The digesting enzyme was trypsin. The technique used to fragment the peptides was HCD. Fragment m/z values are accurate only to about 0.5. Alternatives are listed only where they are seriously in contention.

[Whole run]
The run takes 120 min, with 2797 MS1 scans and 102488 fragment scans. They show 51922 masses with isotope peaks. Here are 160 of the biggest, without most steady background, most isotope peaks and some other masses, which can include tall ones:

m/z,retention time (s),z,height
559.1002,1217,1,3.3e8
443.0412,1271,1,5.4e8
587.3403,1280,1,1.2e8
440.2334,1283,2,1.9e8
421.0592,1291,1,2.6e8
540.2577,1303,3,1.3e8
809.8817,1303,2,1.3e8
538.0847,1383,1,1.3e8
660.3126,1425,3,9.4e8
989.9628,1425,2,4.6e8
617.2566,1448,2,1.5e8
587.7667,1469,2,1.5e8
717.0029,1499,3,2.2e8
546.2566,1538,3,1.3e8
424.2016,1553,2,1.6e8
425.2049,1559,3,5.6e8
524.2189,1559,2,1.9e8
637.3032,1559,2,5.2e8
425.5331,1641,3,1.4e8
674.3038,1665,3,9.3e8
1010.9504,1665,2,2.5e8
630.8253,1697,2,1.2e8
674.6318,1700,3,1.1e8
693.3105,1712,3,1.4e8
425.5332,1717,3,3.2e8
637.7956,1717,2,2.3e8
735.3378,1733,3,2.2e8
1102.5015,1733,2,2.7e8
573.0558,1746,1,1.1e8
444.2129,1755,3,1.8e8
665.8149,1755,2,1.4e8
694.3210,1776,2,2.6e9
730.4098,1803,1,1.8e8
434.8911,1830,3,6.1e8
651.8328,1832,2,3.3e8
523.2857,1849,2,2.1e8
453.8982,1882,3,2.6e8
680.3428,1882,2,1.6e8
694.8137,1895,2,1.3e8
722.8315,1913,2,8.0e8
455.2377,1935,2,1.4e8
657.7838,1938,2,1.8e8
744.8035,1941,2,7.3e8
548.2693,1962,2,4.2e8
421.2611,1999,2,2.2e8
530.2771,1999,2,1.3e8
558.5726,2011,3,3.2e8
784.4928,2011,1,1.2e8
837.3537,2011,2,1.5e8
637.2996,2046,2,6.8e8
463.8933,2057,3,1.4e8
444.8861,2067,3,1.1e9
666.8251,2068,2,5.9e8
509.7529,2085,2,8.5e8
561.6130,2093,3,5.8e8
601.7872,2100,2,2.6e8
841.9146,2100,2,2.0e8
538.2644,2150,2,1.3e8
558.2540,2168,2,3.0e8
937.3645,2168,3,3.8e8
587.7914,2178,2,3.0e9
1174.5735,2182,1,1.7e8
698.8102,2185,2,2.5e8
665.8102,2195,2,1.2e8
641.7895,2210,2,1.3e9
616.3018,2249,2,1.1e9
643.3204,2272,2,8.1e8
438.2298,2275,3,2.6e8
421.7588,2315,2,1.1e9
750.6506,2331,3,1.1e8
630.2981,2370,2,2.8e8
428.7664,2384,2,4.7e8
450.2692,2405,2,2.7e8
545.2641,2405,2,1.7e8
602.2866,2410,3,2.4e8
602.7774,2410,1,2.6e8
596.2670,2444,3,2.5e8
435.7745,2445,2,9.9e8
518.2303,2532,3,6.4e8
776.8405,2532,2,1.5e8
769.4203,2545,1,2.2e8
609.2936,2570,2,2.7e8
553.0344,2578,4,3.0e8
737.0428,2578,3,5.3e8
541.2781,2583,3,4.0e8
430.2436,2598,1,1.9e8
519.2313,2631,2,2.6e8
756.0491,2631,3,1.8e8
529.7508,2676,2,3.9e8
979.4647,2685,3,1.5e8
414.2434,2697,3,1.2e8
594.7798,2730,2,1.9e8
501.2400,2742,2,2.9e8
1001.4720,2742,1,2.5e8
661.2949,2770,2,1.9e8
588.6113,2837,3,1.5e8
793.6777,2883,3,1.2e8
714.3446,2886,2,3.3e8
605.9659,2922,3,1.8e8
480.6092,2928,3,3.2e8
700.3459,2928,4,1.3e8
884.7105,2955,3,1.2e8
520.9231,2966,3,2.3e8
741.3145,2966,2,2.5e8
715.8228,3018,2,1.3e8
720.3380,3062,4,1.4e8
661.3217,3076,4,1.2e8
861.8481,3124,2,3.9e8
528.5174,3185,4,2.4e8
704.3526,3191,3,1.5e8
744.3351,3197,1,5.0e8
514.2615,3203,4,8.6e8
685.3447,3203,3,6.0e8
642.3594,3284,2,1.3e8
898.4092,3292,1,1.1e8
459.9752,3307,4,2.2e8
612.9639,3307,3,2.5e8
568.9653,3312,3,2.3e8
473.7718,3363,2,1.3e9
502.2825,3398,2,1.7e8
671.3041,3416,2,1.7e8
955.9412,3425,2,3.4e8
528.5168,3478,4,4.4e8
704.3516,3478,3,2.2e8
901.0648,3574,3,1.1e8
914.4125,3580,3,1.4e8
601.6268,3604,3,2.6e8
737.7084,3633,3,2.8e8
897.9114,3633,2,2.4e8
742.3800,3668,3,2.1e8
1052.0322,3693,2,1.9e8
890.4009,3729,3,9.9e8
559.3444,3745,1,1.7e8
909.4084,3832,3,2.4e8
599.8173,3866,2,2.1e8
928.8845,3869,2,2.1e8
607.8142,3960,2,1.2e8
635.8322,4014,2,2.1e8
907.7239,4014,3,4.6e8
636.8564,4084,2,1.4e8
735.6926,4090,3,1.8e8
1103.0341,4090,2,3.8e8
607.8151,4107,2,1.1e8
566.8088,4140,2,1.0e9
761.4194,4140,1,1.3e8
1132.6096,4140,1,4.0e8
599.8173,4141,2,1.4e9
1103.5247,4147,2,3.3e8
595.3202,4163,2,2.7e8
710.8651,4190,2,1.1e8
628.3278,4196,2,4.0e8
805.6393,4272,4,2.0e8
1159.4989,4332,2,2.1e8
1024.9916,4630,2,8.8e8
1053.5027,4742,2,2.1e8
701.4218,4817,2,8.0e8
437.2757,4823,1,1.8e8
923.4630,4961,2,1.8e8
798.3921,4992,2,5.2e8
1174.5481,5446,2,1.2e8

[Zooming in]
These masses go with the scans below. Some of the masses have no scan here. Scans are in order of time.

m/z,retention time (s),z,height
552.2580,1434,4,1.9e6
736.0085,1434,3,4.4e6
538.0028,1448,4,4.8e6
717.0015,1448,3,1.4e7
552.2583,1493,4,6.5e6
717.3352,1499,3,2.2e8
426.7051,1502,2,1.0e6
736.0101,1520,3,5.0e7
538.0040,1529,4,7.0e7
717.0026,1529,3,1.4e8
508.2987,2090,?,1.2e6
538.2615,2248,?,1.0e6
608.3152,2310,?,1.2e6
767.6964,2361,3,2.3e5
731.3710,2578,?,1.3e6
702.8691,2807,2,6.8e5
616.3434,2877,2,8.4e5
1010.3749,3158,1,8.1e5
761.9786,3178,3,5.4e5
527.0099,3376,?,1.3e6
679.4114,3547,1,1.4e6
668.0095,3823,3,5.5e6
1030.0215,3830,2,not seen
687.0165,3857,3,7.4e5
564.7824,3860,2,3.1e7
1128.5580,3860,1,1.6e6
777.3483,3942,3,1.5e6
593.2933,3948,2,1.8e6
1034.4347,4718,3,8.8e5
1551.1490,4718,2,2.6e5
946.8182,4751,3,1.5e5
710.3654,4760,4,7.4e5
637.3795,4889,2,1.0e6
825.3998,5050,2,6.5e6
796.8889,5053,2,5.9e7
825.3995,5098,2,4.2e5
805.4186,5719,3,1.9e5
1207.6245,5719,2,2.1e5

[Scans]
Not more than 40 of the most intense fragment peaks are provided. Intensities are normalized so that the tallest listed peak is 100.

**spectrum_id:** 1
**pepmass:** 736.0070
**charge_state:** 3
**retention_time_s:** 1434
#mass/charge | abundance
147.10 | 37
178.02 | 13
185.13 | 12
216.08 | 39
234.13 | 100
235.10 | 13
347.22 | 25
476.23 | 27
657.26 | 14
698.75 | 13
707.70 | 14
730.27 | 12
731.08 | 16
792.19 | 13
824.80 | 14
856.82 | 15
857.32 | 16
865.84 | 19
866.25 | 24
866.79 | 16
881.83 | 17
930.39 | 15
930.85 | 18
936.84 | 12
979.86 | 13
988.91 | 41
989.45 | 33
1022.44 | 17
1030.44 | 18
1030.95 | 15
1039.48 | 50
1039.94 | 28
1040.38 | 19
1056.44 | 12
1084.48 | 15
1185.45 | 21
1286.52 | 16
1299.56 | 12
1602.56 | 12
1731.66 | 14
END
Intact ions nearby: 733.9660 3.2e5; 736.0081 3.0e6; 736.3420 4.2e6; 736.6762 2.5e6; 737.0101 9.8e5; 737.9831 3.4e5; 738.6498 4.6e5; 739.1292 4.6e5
Candidate: KTSQLTDH(cam)SEETNSDELSK
Confidence in the match: 0.40
Other candidates: KTSQLTD(cam)HSEETNSDELSK (0.15); KTSQLTDHSE(cam)ETNSDELSK (0.15)
The peaks do not settle the modification site.
Marked peaks under the best match: 147.10 (y1) | 216.08 (y2-H2O) | 234.13 (y2) | 347.22 (y3) | 476.23 (y4) | 657.26 (b11++) | 698.75 (b12-H2O++) | 707.70 (b12++ or y12-H2O++) | 730.27 (parent-H2O+++) | 824.80 (y14++) | 856.82 (b15-H2O++) | 866.25 (b15++) | 881.83 (y15++) | 930.85 (b16++) | 988.91 (y17++) | 1022.44 (y9) | 1030.44 (b18++ or y18-H2O++) | 1039.48 (y18++)

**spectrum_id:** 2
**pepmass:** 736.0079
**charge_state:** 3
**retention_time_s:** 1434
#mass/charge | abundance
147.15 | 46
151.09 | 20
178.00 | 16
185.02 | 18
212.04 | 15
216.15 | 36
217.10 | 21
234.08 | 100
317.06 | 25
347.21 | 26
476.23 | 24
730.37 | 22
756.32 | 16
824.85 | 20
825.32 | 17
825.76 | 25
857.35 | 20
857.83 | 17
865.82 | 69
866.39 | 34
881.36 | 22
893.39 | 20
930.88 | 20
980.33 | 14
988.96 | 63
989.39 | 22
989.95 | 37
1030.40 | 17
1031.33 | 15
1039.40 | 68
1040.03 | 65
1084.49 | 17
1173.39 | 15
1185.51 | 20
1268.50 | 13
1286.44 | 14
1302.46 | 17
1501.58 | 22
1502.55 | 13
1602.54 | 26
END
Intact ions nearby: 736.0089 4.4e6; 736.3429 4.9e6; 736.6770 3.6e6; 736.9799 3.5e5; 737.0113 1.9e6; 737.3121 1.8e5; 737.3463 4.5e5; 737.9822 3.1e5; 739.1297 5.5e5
Candidate: KTSQLTDH(cam)SEETNSDELSK
Confidence in the match: 0.30
Other candidates: KTSQLTDHSEE(cam)TNSDELSK (0.15); KTSQLTDHSE(cam)ETNSDELSK (0.15); KTSQLTD(cam)HSEETNSDELSK (0.05)
The peaks do not settle the modification site.
Marked peaks under the best match: 147.15 (y1) | 212.04 (b2-H2O) | 216.15 (y2-H2O) | 234.08 (y2) | 317.06 (b3) | 347.21 (y3) | 476.23 (y4) | 730.37 (parent-H2O+++) | 824.85 (y14++) | 857.35 (b15-NH3++ or b15-H2O++) | 865.82 (b15++) | 881.36 (y15++) | 893.39 (y8) | 930.88 (b16++) | 988.96 (y17++) | 1030.40 (b18++ or y18-H2O++) | 1039.40 (y18++)

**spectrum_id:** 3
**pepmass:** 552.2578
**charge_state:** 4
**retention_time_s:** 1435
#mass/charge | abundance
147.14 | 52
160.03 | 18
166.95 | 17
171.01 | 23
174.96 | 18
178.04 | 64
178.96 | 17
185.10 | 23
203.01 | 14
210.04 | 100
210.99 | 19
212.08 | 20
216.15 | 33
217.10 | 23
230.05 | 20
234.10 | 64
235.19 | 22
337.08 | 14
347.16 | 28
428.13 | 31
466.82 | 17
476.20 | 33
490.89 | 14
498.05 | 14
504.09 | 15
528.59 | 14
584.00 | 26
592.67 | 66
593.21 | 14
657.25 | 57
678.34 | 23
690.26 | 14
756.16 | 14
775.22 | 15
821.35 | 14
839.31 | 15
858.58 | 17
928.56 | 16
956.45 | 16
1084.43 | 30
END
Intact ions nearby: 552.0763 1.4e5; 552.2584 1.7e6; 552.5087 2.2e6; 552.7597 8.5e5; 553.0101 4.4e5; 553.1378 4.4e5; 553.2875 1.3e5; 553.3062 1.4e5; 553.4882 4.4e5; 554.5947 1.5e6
Candidate: KTSQLTDH(cam)SEETNSDELSK
Confidence in the match: 0.35
Other candidates: KTSQLTD(cam)HSEETNSDELSK (0.10); KTSQLTDHSE(cam)ETNSDELSK (0.10); (cam)-KTSQLTDHSEETNSDELSK (0.10)
The peaks do not settle the modification site.
Marked peaks under the best match: 147.14 (y1) | 212.08 (b2-H2O) | 230.05 (b2) | 234.10 (y2) | 347.16 (y3) | 428.13 (b4-NH3) | 476.20 (y4) | 528.59 (b9++) | 592.67 (b10++) | 657.25 (b11++) | 678.34 (y6) | 775.22 (y7-NH3)

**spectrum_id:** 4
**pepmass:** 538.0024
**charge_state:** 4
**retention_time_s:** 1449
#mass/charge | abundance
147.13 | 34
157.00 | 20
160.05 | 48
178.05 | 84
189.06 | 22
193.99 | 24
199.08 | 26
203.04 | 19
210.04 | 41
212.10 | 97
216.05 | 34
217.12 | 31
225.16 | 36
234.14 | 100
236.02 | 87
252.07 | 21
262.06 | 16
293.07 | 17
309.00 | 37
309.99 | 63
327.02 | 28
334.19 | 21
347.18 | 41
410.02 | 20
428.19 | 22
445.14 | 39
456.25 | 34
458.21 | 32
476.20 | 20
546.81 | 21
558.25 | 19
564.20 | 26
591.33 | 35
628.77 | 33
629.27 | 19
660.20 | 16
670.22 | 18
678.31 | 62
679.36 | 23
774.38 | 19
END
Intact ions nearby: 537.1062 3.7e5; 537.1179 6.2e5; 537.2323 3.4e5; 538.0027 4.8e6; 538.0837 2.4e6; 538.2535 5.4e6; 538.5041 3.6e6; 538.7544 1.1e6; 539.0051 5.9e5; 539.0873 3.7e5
Candidate: KTSQLTDHSEETNSDELSK
Confidence in the match: 0.99
Marked peaks: 147.13 (y1) | 212.10 (b2-H2O) | 234.14 (y2) | 347.18 (y3) | 428.19 (b4-NH3) | 445.14 (b4) | 456.25 (b8++) | 476.20 (y4) | 558.25 (b5) | 564.20 (b10++) | 591.33 (y5) | 628.77 (b11++) | 678.31 (y6) | 774.38 (b7)

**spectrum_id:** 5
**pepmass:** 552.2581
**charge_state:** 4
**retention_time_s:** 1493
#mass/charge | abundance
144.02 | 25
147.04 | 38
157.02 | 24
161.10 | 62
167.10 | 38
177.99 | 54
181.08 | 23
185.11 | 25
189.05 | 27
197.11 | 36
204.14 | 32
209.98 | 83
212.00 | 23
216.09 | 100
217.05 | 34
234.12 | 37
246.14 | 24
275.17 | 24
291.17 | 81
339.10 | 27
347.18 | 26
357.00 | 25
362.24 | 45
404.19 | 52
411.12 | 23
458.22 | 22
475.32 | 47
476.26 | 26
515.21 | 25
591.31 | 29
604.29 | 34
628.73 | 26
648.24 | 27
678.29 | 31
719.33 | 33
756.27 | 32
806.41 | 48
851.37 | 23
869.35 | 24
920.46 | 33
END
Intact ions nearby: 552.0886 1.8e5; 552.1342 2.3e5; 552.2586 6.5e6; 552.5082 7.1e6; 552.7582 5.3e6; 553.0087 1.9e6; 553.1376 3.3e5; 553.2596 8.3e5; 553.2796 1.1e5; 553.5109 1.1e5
Candidate: unidentified

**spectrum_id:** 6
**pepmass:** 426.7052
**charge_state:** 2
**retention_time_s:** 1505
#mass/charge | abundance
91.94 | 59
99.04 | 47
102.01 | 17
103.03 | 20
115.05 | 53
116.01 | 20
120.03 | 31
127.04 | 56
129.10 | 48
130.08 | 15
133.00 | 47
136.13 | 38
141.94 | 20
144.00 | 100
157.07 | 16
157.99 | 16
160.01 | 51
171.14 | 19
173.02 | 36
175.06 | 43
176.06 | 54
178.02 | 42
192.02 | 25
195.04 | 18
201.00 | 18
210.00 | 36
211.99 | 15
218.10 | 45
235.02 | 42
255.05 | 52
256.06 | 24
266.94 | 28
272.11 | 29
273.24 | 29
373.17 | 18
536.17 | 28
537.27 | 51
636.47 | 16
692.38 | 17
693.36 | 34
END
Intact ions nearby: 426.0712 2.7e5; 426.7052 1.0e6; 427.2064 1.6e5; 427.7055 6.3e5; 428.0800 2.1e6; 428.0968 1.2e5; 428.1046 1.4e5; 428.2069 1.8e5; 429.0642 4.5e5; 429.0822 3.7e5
Candidate: C(cam)GVYTPR
Confidence in the match: 0.99
Marked peaks: 133.00 (a1) | 136.13 (imm. Y) | 157.07 (y1-H2O) | 175.06 (y1) | 218.10 (b2) | 272.11 (y2) | 373.17 (y3) | 536.17 (y4) | 692.38 (y6)

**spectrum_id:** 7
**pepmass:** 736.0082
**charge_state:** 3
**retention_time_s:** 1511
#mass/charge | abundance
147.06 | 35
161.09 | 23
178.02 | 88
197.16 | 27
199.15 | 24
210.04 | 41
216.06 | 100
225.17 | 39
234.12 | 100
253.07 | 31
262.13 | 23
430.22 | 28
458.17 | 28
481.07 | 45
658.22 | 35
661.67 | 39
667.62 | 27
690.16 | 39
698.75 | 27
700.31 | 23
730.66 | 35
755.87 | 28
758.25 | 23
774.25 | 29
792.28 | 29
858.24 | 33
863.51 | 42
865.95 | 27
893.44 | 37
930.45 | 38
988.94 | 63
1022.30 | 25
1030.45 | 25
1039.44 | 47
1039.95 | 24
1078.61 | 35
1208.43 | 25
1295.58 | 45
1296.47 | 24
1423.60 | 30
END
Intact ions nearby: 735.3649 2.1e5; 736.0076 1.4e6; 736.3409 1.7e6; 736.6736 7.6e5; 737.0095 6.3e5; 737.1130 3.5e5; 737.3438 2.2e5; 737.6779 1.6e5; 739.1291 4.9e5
Candidate: KTSQLTDHSE(cam)ETNSDELSK
Confidence in the match: 0.50
Other candidates: KTSQLTDHSEE(cam)TNSDELSK (0.15); KTSQLTDH(cam)SEETNSDELSK (0.05)
The peaks do not settle the modification site.
Marked peaks under the best match: 147.06 (y1) | 216.06 (y2-H2O) | 234.12 (y2) | 458.17 (y4-H2O) | 658.22 (b17+++) | 698.75 (b12-H2O++) | 755.87 (b13-H2O++) | 792.28 (y7) | 865.95 (b15++) | 893.44 (y8) | 930.45 (b16++) | 988.94 (y17++) | 1022.30 (y9) | 1030.45 (b18++ or y18-H2O++) | 1039.44 (y18++) | 1208.43 (y10) | 1295.58 (y11) | 1296.47 (y11 M+1)

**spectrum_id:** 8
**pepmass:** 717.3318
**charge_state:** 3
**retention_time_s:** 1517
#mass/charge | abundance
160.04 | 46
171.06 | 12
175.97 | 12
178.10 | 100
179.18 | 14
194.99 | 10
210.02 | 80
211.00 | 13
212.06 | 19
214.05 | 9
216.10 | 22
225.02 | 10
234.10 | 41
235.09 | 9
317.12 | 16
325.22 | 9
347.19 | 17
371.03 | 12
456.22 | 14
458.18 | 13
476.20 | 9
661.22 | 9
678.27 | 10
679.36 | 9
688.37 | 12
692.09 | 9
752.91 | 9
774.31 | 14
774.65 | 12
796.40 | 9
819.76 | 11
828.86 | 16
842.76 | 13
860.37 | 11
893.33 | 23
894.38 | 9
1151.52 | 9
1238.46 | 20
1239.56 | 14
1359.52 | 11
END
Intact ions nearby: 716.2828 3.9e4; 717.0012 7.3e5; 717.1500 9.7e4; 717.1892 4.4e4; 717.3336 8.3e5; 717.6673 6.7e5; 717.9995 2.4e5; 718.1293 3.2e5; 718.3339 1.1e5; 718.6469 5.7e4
Candidate: KTSQLTDHSEETNSDELSK picked at isotope +1
Confidence in the match: 0.85
Marked peaks: 212.06 (b2-H2O) | 216.10 (y2-H2O) | 234.10 (y2) | 317.12 (b3) | 347.19 (y3) | 456.22 (b8++) | 458.18 (y4-H2O) | 476.20 (y4) | 661.22 (y6-NH3) | 678.27 (y6) | 688.37 (y12++) | 774.31 (b7) | 796.40 (y14++) | 828.86 (b15-NH3++ or b15-H2O++) | 893.33 (y8) | 1151.52 (y10) | 1238.46 (y11) | 1239.56 (y11 M+1)

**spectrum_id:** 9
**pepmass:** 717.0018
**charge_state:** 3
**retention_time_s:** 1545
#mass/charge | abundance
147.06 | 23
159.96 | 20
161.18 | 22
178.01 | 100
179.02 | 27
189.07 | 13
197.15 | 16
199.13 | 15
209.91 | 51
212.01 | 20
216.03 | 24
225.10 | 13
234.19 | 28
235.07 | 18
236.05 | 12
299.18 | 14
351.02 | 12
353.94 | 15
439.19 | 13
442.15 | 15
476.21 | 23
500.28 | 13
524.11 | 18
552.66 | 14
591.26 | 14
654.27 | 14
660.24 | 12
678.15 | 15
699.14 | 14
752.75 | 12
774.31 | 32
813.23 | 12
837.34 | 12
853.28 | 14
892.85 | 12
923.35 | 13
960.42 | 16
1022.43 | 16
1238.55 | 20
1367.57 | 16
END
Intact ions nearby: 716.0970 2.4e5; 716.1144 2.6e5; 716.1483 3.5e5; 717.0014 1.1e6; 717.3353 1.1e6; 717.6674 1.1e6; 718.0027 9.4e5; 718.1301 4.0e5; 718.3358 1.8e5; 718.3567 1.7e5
Same neutral mass as scan 4, at another charge, but 2 min later. The peaks in common include that scan's b7, y1, y2, y4, y5 and y6.
Candidate: KTSQLTDHSEETNSDELSK
Confidence in the match: 0.99
Marked peaks: 147.06 (y1) | 212.01 (b2-H2O) | 216.03 (y2-H2O) | 234.19 (y2) | 299.18 (b3-H2O) | 476.21 (y4) | 591.26 (y5) | 660.24 (y6-H2O) | 678.15 (y6) | 774.31 (b7) | 837.34 (b15++) | 853.28 (y15++) | 892.85 (b16-H2O++) | 960.42 (y17++) | 1022.43 (y9) | 1238.55 (y11 or b11-H2O)

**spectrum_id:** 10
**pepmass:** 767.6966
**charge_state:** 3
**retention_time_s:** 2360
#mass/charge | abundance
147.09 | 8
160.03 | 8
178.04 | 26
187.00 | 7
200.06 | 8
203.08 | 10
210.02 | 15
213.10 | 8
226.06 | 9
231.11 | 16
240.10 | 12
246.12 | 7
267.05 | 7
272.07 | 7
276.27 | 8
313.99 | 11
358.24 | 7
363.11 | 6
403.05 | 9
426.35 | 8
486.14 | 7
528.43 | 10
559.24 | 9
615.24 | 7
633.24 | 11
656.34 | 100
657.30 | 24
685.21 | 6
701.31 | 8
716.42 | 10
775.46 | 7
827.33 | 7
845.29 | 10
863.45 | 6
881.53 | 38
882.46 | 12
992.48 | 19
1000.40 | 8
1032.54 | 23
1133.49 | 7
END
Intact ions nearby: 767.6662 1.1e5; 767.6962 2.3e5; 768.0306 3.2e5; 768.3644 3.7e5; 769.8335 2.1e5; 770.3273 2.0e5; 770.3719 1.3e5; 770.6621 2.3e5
Candidate: TESSDIETETAQQPQPPSVEK
Confidence in the match: 0.90
Marked peaks: 147.09 (y1) | 203.08 (a2) | 213.10 (b2-H2O) | 231.11 (b2) | 276.27 (y2) | 358.24 (y3-NH3) | 559.24 (y5) | 615.24 (b6-H2O) | 633.24 (b6) | 656.34 (y6) | 657.30 (y6 M+1) | 845.29 (b8-H2O) | 881.53 (y8) | 882.46 (y8 M+1)

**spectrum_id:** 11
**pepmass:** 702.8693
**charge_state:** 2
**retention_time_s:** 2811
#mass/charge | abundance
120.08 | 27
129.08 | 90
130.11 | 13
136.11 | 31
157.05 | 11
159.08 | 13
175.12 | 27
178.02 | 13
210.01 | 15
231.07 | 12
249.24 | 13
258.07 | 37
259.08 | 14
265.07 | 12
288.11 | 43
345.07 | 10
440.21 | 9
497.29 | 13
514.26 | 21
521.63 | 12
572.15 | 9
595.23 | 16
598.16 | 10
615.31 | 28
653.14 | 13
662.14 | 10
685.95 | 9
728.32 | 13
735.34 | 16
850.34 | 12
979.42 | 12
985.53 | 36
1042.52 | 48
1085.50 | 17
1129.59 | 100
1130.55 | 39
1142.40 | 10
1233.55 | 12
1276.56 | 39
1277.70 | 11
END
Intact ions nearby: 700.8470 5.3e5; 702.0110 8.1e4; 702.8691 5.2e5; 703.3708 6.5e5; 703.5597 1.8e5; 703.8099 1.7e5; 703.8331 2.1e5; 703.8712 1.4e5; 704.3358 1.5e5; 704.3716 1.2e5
Candidate: KFSGPC(cam)ITPEIR
Confidence in the match: 0.99
Marked peaks: 120.08 (imm. F) | 157.05 (y1-H2O) | 175.12 (y1) | 258.07 (b2-H2O) | 288.11 (y2) | 345.07 (b3-H2O) | 497.29 (y4-NH3) | 514.26 (y4) | 615.31 (y5) | 728.32 (y6) | 985.53 (y8) | 1042.52 (y9) | 1129.59 (y10) | 1130.55 (y10 M+1) | 1276.56 (y11) | 1277.70 (y11 M+1)

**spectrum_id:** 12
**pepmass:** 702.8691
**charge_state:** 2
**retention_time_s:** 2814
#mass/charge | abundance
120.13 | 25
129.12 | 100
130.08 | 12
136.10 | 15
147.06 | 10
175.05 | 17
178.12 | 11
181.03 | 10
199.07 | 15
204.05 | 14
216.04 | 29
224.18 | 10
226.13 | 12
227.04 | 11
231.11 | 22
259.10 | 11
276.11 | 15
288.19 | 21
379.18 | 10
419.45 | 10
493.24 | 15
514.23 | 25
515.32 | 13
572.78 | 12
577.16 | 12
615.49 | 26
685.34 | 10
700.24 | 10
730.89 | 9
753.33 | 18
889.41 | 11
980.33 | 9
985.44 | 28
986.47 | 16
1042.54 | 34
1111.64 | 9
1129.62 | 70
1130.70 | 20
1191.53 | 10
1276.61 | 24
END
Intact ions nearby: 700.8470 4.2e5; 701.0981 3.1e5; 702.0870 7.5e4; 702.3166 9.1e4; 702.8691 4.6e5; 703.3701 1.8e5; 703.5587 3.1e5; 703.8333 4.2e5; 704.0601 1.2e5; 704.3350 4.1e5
Same precursor as scan 11 and at about the same time. The peaks in common include scan 11's y1, y2, y4, y8, y9, y10 and y11.
Candidate: KFSGPC(cam)ITPEIR
Confidence in the match: 0.99
Marked peaks: 120.13 (imm. F) | 175.05 (y1) | 259.10 (b2-NH3) | 276.11 (b2) | 288.19 (y2) | 493.24 (y8++) | 514.23 (y4) | 985.44 (y8) | 986.47 (y8 M+1) | 1042.54 (y9) | 1129.62 (y10) | 1130.70 (y10 M+1) | 1276.61 (y11)

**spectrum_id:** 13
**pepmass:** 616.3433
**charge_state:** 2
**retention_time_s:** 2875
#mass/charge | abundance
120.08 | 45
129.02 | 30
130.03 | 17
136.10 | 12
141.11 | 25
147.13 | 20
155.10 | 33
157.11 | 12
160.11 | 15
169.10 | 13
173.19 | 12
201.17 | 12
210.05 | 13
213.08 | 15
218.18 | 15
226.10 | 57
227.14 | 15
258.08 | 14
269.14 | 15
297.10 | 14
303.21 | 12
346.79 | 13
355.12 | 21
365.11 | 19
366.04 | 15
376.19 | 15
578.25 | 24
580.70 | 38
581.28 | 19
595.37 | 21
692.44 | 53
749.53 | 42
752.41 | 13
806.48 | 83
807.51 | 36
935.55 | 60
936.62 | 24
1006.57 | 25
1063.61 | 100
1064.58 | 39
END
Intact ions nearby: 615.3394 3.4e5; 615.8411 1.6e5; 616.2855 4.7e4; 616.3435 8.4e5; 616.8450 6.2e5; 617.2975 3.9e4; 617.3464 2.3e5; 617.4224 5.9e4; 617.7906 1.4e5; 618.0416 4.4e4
Candidate: APGAEGGPPLRPL
Confidence in the match: 0.99
Marked peaks: 141.11 (a2) | 169.10 (b2) | 226.10 (b3) | 269.14 (a4) | 297.10 (b4) | 346.79 (y6++) | 580.70 (y12++) | 595.37 (y5) | 692.44 (y6) | 749.53 (y7) | 806.48 (y8) | 807.51 (y8 M+1) | 935.55 (y9) | 936.62 (y9 M+1) | 1006.57 (y10) | 1063.61 (y11) | 1064.58 (y11 M+1)

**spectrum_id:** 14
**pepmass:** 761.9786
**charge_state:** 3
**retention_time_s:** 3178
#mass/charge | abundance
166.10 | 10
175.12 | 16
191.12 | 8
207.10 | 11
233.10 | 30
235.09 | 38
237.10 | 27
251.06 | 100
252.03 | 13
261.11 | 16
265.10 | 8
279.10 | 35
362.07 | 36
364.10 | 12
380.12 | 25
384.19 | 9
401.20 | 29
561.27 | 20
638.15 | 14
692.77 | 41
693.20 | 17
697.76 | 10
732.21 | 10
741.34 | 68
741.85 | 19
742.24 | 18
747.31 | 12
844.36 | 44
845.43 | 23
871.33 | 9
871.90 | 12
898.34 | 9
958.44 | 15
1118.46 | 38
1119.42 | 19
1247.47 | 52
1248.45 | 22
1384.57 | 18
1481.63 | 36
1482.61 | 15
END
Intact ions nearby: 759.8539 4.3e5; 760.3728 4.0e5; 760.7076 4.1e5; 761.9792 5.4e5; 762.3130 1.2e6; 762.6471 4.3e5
Candidate: DYTYPYPHEC(cam)NPWC(cam)PER
Confidence in the match: 0.99
Marked peaks: 175.12 (y1) | 251.06 (a2) | 261.11 (b2-H2O) | 279.10 (b2) | 362.07 (b3-H2O) | 380.12 (b3) | 384.19 (y3-NH3) | 401.20 (y3) | 561.27 (y4) | 692.77 (y10++) | 741.34 (y11++) | 747.31 (y5) | 844.36 (y6) | 845.43 (y6 M+1) | 871.33 (y13++) | 958.44 (y7) | 1118.46 (y8) | 1119.42 (y8 M+1) | 1247.47 (y9) | 1248.45 (y9 M+1) | 1384.57 (y10) | 1481.63 (y11) | 1482.61 (y11 M+1)

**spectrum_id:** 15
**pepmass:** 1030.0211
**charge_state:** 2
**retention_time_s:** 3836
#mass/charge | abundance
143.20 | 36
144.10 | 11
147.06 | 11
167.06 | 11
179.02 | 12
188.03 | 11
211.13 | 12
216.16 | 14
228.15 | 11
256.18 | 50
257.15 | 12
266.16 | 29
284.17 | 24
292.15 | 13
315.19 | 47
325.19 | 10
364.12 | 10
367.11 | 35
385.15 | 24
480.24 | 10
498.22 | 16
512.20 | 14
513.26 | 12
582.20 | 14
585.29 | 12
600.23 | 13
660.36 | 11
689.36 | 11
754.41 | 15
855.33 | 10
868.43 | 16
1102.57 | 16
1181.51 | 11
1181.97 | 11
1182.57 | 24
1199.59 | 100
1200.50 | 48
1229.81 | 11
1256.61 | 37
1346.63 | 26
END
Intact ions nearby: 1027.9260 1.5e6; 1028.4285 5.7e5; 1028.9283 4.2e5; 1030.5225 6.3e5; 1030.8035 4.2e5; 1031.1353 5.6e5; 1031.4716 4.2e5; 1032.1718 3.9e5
Candidate: unknown

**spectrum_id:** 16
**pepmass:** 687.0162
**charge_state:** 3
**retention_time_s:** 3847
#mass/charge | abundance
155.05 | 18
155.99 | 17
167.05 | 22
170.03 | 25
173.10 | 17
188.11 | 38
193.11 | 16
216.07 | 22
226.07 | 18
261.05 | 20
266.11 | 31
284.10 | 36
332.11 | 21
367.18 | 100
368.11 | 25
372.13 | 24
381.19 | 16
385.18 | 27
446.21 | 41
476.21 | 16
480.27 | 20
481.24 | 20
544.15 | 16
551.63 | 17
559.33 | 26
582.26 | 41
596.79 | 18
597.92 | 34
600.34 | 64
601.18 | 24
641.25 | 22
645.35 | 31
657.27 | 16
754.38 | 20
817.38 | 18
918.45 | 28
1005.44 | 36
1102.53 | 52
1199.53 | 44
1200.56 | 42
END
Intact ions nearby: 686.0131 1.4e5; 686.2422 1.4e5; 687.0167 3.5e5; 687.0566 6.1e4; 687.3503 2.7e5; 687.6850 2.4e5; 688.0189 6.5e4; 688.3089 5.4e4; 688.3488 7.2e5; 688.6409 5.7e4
Candidate: (cam)-SAPSVTLFPPSTEELNANK
Confidence in the match: 0.70
Marked peaks: 167.05 (y3++) | 188.11 (a2) | 216.07 (b2) | 261.05 (y2) | 332.11 (y3) | 372.13 (a4) | 446.21 (y4) | 551.63 (y10++) | 559.33 (y5) | 582.26 (b6-H2O) | 600.34 (y11++ or b6) | 817.38 (y7) | 918.45 (y8) | 1005.44 (y9) | 1102.53 (y10) | 1199.53 (y11)

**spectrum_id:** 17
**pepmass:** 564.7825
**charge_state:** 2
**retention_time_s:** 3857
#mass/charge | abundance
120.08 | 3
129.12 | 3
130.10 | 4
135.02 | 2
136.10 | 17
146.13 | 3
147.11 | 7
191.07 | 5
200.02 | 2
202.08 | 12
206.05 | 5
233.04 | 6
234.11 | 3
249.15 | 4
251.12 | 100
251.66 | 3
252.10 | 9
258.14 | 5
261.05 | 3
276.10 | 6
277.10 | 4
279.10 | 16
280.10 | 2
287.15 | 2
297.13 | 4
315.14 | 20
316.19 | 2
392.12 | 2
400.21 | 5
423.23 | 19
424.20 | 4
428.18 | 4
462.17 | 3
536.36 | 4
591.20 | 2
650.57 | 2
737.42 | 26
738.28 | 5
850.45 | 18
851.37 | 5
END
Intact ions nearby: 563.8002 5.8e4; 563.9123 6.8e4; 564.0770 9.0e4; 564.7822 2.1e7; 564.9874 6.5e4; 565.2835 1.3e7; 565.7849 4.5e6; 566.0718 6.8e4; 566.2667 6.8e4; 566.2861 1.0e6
Candidate: DYLSNIFEK
Confidence in the match: 0.99
Marked peaks: 120.08 (imm. F) | 129.12 (y1-H2O) | 130.10 (y1-NH3) | 136.10 (imm. Y) | 147.11 (y1) | 251.12 (a2) | 258.14 (y2-H2O) | 261.05 (b2-H2O) | 276.10 (y2) | 279.10 (b2) | 392.12 (b3) | 423.23 (y3) | 424.20 (y3 M+1) | 536.36 (y4) | 737.42 (y6) | 738.28 (y6 M+1) | 850.45 (y7) | 851.37 (y7 M+1)

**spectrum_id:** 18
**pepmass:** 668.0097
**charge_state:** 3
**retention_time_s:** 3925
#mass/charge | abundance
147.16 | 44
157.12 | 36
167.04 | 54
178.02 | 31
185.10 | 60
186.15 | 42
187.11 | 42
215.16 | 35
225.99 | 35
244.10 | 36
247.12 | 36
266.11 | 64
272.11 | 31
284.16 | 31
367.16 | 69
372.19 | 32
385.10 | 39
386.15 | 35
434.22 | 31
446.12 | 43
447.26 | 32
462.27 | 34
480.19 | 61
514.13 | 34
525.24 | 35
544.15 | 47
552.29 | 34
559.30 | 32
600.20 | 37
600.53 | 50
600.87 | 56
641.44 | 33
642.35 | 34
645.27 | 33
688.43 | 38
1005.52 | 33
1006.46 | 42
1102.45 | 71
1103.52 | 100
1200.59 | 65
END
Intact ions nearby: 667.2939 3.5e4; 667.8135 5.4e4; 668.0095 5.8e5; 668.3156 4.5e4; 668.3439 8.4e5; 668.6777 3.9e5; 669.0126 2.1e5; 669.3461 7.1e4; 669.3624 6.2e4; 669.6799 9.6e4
Candidate: SAPSVTLFPPSTEELNANK
Confidence in the match: 0.90
Marked peaks: 147.16 (y1) | 446.12 (y4) | 559.30 (y5) | 600.53 (y11++) | 688.43 (y6) | 1005.52 (y9) | 1102.45 (y10)

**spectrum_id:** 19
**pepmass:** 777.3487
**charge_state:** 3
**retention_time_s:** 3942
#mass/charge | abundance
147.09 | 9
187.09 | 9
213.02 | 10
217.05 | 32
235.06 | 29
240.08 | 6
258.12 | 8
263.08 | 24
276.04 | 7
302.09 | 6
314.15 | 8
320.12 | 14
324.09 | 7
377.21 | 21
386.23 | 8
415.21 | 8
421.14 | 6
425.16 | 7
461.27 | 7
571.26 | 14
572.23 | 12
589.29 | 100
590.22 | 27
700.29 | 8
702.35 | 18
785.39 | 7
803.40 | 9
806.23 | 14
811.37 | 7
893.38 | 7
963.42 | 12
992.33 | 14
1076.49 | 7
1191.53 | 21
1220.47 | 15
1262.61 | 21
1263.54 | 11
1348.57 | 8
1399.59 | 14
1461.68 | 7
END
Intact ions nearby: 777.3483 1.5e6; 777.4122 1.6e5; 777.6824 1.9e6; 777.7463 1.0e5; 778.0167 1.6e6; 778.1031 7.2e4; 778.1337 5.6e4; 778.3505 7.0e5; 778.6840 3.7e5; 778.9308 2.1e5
Candidate: FDGESFTFHADIC(cam)TLPDTEK
Confidence in the match: 0.99
Marked peaks: 147.09 (y1) | 235.06 (a2) | 258.12 (y2-H2O) | 263.08 (b2) | 276.04 (y2) | 302.09 (b3-H2O) | 320.12 (b3) | 377.21 (y3) | 421.14 (a4) | 571.26 (y5-H2O) | 589.29 (y5) | 590.22 (y5 M+1) | 700.29 (y12++) | 702.35 (y6) | 785.39 (y7-H2O) | 803.40 (y7) | 963.42 (y8) | 1076.49 (y9) | 1191.53 (y10) | 1262.61 (y11) | 1263.54 (y11 M+1) | 1399.59 (y12)

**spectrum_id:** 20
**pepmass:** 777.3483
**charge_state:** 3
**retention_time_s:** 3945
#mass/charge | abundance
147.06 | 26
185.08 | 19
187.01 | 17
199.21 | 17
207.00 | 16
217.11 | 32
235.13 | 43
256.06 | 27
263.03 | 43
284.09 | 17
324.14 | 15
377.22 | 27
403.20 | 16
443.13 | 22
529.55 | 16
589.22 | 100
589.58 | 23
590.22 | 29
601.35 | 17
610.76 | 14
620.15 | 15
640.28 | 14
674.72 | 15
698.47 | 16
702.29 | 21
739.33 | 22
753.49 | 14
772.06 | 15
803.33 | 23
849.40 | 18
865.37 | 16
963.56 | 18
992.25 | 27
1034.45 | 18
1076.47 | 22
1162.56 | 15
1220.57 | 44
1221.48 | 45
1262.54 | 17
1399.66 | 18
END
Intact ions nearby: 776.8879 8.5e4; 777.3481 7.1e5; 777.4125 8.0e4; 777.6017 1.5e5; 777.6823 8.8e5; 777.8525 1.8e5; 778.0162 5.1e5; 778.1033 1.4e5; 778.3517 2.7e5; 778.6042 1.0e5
The same precursor as scan 19 and at about the same time. Recurring here: scan 19's y3, y5, y6, y7, y8, y9, y11 and y12.
Candidate: FDGESFTFHADIC(cam)TLPDTEK
Confidence in the match: 0.99
Marked peaks: 147.06 (y1) | 235.13 (a2) | 263.03 (b2) | 377.22 (y3) | 589.22 (y5) | 702.29 (y6) | 803.33 (y7) | 963.56 (y8) | 1034.45 (y18++) | 1076.47 (y9) | 1262.54 (y11) | 1399.66 (y12)

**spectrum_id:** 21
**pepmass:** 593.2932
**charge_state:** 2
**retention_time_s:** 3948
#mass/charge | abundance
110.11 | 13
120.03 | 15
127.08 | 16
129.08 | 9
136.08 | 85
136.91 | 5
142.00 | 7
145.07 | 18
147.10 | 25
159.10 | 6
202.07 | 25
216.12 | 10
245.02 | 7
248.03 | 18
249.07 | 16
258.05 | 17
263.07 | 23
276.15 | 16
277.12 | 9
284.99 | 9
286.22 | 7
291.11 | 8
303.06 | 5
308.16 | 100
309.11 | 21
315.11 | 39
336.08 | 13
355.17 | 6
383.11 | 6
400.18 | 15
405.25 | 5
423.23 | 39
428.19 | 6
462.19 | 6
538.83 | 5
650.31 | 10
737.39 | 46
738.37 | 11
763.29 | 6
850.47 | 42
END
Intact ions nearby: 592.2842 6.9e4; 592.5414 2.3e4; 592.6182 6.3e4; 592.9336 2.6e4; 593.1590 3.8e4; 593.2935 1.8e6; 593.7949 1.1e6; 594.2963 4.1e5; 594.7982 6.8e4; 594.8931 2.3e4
Against scan 17, this peptide measures about 57.02 Da heavier. Recurring here: that scan's y1, y2, y3, y6 and y7. Moved by the same mass: that scan's b2 to 336.08.
Candidate: (cam)-DYLSNIFEK
Confidence in the match: 0.50
Other candidates: D(cam)YLSNIFEK (0.20)
The peaks do not settle the modification site.
Marked peaks under the best match: 120.03 (imm. F) | 129.08 (y1-H2O) | 136.08 (imm. Y) | 145.07 (a1) | 147.10 (y1) | 258.05 (y2-H2O) | 276.15 (y2) | 308.16 (a2) | 336.08 (b2) | 405.25 (y3-H2O) | 423.23 (y3) | 650.31 (y5 or b5) | 737.39 (y6) | 738.37 (y6 M+1) | 763.29 (b6) | 850.47 (y7)

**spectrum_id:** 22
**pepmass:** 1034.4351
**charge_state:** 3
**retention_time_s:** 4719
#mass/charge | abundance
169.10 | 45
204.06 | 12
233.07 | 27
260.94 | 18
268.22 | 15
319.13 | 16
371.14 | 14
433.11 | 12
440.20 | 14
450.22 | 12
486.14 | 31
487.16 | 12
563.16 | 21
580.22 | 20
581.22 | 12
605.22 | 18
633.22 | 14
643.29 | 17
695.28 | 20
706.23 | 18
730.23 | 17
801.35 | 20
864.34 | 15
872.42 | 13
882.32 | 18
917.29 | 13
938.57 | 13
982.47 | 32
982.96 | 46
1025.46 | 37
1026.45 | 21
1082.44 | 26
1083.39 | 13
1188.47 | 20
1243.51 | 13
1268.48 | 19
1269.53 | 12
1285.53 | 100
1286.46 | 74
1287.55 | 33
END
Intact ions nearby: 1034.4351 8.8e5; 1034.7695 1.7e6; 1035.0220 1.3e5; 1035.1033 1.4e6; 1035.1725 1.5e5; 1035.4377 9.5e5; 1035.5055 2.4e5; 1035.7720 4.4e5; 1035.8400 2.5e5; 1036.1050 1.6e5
Candidate: STC(cam)GSYFNPGSEDFPAVPYSGWDFNDGK
Confidence in the match: 0.90
Marked peaks: 204.06 (y2) | 319.13 (y3) | 433.11 (y4) | 563.16 (y5-NH3) | 580.22 (y5) | 643.29 (y11++) | 695.28 (y6) | 864.34 (y7-NH3) | 917.29 (b8) | 1025.46 (y9) | 1026.45 (y9 M+1) | 1082.44 (b20++) | 1188.47 (y10) | 1268.48 (y11-NH3) | 1269.53 (y11-NH3 M+1) | 1285.53 (y11) | 1286.46 (y11 M+1)

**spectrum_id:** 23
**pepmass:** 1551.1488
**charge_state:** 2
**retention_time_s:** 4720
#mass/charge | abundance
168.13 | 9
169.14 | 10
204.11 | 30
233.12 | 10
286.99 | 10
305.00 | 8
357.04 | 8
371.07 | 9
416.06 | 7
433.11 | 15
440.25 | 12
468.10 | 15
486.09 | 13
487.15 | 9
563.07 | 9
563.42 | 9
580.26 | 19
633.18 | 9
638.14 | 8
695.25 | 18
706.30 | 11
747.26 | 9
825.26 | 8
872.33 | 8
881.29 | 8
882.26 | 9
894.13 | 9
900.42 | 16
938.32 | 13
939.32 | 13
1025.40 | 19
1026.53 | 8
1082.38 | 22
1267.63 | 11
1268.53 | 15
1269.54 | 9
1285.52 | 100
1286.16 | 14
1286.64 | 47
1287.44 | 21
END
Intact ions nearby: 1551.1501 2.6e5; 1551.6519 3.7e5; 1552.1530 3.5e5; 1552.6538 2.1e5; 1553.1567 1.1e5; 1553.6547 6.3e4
The same neutral mass as scan 22, at another charge and at about the same time. Shared peaks include scan 22's y2, y4, y5, y6, y9 and y11.
Candidate: STC(cam)GSYFNPGSEDFPAVPYSGWDFNDGK
Confidence in the match: 0.90
Marked peaks: 204.11 (y2) | 416.06 (y4-NH3) | 433.11 (y4) | 580.26 (y5) | 638.14 (b6-H2O) | 695.25 (y6) | 881.29 (y7) | 900.42 (b8-NH3) | 938.32 (y8) | 1025.40 (y9) | 1026.53 (y9 M+1) | 1268.53 (y11-NH3) | 1285.52 (y11) | 1287.44 (b12)

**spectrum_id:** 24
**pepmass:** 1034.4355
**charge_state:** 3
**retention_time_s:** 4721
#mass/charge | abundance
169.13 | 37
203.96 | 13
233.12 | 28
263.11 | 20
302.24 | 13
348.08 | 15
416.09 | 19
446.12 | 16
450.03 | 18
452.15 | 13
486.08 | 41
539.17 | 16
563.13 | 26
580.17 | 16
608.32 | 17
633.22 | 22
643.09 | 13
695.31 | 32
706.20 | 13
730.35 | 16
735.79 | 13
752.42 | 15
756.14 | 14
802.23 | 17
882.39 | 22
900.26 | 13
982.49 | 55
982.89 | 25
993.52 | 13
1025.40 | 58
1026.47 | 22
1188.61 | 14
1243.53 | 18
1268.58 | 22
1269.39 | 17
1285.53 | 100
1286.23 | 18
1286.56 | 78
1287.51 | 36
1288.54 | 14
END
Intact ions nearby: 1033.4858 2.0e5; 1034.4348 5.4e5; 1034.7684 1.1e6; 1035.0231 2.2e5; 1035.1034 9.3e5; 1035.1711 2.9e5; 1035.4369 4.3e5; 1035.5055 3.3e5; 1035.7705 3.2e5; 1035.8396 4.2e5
The same precursor as scan 22 and at about the same time. The peaks in common include that scan's y5, y6, y9, y10 and y11.
Candidate: STC(cam)GSYFNPGSEDFPAVPYSGWDFNDGK
Confidence in the match: 0.90
Marked peaks: 348.08 (y6++) | 416.09 (y4-NH3) | 563.13 (y5-NH3) | 580.17 (y5) | 695.31 (y6) | 900.26 (b8-NH3) | 1025.40 (y9) | 1026.47 (y9 M+1) | 1188.61 (y10) | 1268.58 (y11-NH3) | 1269.39 (y11-NH3 M+1) | 1285.53 (y11)

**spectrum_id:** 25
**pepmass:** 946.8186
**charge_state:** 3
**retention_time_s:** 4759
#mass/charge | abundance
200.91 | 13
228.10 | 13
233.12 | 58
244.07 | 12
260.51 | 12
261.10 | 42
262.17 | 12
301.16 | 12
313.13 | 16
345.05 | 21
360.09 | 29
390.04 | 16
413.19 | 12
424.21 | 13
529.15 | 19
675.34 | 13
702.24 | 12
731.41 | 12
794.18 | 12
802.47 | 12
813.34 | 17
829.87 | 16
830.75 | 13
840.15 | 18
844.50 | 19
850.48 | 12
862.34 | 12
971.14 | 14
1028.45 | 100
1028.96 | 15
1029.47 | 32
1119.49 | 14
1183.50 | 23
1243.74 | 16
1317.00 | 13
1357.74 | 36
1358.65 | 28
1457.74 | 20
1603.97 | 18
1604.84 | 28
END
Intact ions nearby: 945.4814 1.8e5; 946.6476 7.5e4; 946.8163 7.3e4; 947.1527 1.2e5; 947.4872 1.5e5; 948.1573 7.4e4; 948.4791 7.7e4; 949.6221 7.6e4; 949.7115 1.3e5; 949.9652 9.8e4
Candidate: FLVLENEYQVFVNSKPIC(cam)QFAHR
Confidence in the match: 0.90
Marked peaks: 233.12 (a2) | 261.10 (b2) | 360.09 (b3) | 802.47 (y13++) | 1028.45 (y8) | 1119.49 (y18++ or b9-NH3) | 1183.50 (y19++) | 1243.74 (y10) | 1357.74 (y11) | 1358.65 (y11 M+1) | 1603.97 (y13)

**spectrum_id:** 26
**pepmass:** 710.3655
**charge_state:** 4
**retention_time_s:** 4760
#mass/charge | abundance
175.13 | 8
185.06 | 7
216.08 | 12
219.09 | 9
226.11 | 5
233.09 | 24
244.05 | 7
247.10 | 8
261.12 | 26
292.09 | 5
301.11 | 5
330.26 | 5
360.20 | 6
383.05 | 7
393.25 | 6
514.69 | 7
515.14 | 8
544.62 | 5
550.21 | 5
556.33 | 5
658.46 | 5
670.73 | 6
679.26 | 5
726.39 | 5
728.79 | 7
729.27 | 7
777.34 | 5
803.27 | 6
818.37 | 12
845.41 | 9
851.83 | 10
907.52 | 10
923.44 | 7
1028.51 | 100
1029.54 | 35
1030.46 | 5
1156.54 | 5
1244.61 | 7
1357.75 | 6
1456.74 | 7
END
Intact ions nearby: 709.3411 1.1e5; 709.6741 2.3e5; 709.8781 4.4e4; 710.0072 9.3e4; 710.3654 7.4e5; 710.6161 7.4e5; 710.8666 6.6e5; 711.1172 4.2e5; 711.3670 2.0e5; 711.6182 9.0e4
Same neutral mass as scan 25, in a different charge state and at about the same time. Shared peaks include scan 25's b2, b3, y8 and y11.
Candidate: FLVLENEYQVFVNSKPIC(cam)QFAHR
Confidence in the match: 0.99
Marked peaks: 175.13 (y1) | 233.09 (a2) | 261.12 (b2) | 360.20 (b3) | 514.69 (y8++) | 658.46 (y5) | 679.26 (y11++) | 728.79 (y12++) | 818.37 (y6) | 845.41 (b7) | 851.83 (y14++) | 1028.51 (y8) | 1029.54 (y8 M+1) | 1156.54 (y9) | 1357.75 (y11) | 1456.74 (y12)

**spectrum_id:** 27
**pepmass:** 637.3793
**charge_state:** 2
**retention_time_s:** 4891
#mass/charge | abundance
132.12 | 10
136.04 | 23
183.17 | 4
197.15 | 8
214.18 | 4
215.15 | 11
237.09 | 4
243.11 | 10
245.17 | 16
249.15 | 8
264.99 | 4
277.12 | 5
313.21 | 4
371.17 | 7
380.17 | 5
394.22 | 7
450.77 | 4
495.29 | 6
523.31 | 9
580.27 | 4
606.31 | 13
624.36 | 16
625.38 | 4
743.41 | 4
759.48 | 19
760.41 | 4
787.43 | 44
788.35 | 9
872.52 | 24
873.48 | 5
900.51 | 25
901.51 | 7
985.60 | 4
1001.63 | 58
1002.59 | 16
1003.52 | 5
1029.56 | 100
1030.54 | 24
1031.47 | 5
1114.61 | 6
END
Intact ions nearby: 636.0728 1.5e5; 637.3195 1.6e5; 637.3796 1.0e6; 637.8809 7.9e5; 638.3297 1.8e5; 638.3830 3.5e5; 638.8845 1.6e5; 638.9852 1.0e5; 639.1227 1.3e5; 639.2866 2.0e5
Candidate: GRVPITYLELL
Confidence in the match: 0.99
Marked peaks: 132.12 (y1) | 136.04 (imm. Y) | 197.15 (b2-NH3) | 214.18 (b2) | 245.17 (y2) | 313.21 (b3) | 394.22 (b7++) | 450.77 (b8++) | 495.29 (a5) | 523.31 (b5) | 606.31 (b6-H2O) | 624.36 (b6) | 625.38 (b6 M+1) | 759.48 (a7) | 787.43 (b7) | 788.35 (b7 M+1) | 872.52 (a8) | 900.51 (b8) | 901.51 (b8 M+1) | 1029.56 (b9) | 1030.54 (b9 M+1) | 1114.61 (a10)

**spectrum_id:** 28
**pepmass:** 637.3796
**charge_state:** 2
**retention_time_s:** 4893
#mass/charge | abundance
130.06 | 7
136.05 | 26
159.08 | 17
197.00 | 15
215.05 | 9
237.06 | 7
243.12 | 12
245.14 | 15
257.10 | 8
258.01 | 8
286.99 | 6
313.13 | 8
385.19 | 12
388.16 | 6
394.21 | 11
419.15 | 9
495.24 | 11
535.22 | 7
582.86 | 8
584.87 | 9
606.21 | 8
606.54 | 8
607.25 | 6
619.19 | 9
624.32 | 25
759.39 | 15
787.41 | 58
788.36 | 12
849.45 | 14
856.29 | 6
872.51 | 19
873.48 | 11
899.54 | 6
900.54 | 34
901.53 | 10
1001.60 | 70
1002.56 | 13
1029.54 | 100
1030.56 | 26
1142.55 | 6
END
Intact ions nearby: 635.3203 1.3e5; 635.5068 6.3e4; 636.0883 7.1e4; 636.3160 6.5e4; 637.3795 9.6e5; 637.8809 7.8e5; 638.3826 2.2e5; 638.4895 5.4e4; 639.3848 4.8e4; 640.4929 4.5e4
Same precursor as scan 27 and at about the same time. Shared peaks include that scan's b3, b6, b7, b7++, b8, b9 and y2.
Candidate: GRVPITYLELL
Confidence in the match: 0.99
Marked peaks: 136.05 (imm. Y) | 197.00 (b2-NH3) | 245.14 (y2) | 313.13 (b3) | 394.21 (b7++) | 606.21 (b6-H2O) | 624.32 (b6) | 759.39 (a7) | 787.41 (b7) | 788.36 (b7 M+1) | 872.51 (a8) | 900.54 (b8) | 901.53 (b8 M+1) | 1029.54 (b9) | 1030.56 (b9 M+1) | 1142.55 (b10)

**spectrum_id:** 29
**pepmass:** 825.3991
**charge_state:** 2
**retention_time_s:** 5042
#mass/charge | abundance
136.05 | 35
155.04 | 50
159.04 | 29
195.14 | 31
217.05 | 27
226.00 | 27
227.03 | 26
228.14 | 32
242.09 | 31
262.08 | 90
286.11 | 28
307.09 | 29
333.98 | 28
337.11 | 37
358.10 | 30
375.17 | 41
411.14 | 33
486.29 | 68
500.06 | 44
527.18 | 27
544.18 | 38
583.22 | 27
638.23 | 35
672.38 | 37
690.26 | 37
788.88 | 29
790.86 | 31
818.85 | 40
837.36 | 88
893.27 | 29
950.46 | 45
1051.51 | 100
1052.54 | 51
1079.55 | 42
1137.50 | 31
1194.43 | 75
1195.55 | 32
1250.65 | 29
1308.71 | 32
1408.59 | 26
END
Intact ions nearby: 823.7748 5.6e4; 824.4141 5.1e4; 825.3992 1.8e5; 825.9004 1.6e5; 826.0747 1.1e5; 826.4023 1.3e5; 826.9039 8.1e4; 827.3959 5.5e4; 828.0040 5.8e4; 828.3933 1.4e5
Candidate: GPSTLDELFE(cam)ELDK
Confidence in the match: 0.50
Other candidates: GPSTLDELFEE(cam)LDK (0.25)
The peaks do not settle the modification site.
Marked peaks under the best match: 155.04 (b2) | 242.09 (b3) | 262.08 (y2) | 375.17 (y3) | 690.26 (y5) | 837.36 (y6) | 950.46 (y7) | 1079.55 (y8) | 1194.43 (y9) | 1195.55 (y9 M+1) | 1408.59 (y11)

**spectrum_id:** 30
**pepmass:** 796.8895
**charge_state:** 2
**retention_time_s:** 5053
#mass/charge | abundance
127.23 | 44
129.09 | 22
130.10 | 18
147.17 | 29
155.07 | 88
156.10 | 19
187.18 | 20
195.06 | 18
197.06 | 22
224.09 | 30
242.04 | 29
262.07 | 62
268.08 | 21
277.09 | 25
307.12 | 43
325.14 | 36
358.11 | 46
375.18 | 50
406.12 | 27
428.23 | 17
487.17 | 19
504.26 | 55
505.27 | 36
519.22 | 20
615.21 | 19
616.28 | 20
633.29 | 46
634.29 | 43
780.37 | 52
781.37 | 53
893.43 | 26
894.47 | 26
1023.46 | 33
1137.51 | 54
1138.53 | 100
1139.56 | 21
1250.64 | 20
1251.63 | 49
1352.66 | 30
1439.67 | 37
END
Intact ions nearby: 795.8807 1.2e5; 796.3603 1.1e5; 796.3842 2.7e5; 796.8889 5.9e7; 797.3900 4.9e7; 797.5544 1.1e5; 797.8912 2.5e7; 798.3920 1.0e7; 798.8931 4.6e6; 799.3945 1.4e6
Candidate: GPSTLDELFEELDK
Confidence in the match: 0.99
Marked peaks: 129.09 (y1-H2O) | 147.17 (y1) | 155.07 (b2) | 224.09 (b3-H2O) | 242.04 (b3) | 262.07 (y2) | 325.14 (b4-H2O) | 375.18 (y3) | 428.23 (a5) | 487.17 (y4-NH3) | 504.26 (y4) | 615.21 (y5-H2O) | 616.28 (y5-NH3) | 633.29 (y5) | 780.37 (y6) | 893.43 (y7) | 1137.51 (y9) | 1250.64 (y10)

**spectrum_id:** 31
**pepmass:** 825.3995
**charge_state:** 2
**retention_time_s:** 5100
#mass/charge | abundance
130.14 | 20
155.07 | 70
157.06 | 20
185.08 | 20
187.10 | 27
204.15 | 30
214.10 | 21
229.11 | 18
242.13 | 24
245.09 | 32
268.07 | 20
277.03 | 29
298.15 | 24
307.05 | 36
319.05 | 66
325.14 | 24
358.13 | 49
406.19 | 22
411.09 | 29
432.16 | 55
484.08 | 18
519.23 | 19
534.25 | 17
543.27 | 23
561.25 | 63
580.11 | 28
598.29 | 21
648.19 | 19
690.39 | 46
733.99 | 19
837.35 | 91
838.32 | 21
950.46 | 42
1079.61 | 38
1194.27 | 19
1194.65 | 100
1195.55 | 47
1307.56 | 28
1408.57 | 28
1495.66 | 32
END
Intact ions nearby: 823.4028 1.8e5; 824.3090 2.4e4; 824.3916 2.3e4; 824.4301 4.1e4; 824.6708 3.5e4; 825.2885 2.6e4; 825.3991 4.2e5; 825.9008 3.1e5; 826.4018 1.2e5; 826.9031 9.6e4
Candidate: GPSTLDELFEELDK(cam)
Confidence in the match: 0.45
Other candidates: GPSTLDELFEELD(cam)K (0.30)
The peaks do not settle the modification site.
Marked peaks under the best match: 155.07 (b2) | 187.10 (y1-NH3) | 204.15 (y1) | 214.10 (a3) | 242.13 (b3) | 319.05 (y2) | 325.14 (b4-H2O) | 432.16 (y3) | 543.27 (a6 or y4-H2O) | 561.25 (y4) | 690.39 (y5) | 837.35 (y6) | 838.32 (y6 M+1) | 950.46 (y7) | 1079.61 (y8) | 1194.65 (y9) | 1195.55 (y9 M+1) | 1307.56 (y10) | 1408.57 (y11) | 1495.66 (y12)

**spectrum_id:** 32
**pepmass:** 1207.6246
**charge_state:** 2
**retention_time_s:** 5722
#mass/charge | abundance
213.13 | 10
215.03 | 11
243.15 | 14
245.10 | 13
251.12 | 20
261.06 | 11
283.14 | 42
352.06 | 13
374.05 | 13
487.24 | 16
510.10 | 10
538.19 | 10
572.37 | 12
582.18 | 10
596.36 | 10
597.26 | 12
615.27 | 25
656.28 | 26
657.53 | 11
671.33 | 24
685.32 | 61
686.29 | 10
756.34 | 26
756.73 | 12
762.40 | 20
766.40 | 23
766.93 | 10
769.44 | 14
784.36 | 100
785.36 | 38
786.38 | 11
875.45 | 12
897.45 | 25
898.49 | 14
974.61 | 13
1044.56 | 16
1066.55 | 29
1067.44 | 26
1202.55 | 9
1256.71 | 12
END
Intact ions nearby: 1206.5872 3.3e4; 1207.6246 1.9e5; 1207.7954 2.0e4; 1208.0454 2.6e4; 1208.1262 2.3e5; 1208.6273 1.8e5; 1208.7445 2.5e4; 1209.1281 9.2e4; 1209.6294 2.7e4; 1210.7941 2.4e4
Candidate: LHTDAFVPGQPFELQFLVLEN
Confidence in the match: 0.90
Marked peaks: 245.10 (y2-NH3) | 251.12 (b2) | 352.06 (b3) | 538.19 (b5) | 685.32 (b6) | 686.29 (b6 M+1) | 756.34 (a7) | 766.40 (b7-H2O) | 784.36 (b7) | 785.36 (b7 M+1) | 1066.55 (b10)

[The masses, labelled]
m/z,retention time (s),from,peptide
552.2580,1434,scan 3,KTSQLTDH(cam)SEETNSDELSK (only a guess)
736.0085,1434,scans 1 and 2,KTSQLTDH(cam)SEETNSDELSK (only a guess)
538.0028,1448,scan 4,KTSQLTDHSEETNSDELSK
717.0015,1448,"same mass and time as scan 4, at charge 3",KTSQLTDHSEETNSDELSK
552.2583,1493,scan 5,no label
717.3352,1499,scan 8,KTSQLTDHSEETNSDELSK picked at isotope +1
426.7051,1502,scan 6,C(cam)GVYTPR
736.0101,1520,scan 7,KTSQLTDHSE(cam)ETNSDELSK (only a guess)
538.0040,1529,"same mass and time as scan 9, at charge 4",KTSQLTDHSEETNSDELSK
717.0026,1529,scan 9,KTSQLTDHSEETNSDELSK
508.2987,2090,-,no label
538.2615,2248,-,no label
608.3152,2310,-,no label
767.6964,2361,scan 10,TESSDIETETAQQPQPPSVEK
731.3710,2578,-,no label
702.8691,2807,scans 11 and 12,KFSGPC(cam)ITPEIR
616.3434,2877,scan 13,APGAEGGPPLRPL
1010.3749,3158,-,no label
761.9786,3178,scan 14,DYTYPYPHEC(cam)NPWC(cam)PER
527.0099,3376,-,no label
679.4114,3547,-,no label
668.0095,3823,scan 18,SAPSVTLFPPSTEELNANK
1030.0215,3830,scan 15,no label
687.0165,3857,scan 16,(cam)-SAPSVTLFPPSTEELNANK (uncertain)
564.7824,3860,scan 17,DYLSNIFEK
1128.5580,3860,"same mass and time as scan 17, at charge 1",DYLSNIFEK
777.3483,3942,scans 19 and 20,FDGESFTFHADIC(cam)TLPDTEK
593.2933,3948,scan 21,(cam)-DYLSNIFEK (uncertain)
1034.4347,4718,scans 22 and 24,STC(cam)GSYFNPGSEDFPAVPYSGWDFNDGK
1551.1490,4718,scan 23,STC(cam)GSYFNPGSEDFPAVPYSGWDFNDGK
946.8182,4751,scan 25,FLVLENEYQVFVNSKPIC(cam)QFAHR
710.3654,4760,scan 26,FLVLENEYQVFVNSKPIC(cam)QFAHR
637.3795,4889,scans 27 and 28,GRVPITYLELL
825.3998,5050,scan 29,GPSTLDELFE(cam)ELDK (only a guess)
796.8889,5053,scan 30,GPSTLDELFEELDK
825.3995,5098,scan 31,GPSTLDELFEELDK(cam) (only a guess)
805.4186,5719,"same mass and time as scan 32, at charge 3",LHTDAFVPGQPFELQFLVLEN
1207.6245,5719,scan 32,LHTDAFVPGQPFELQFLVLEN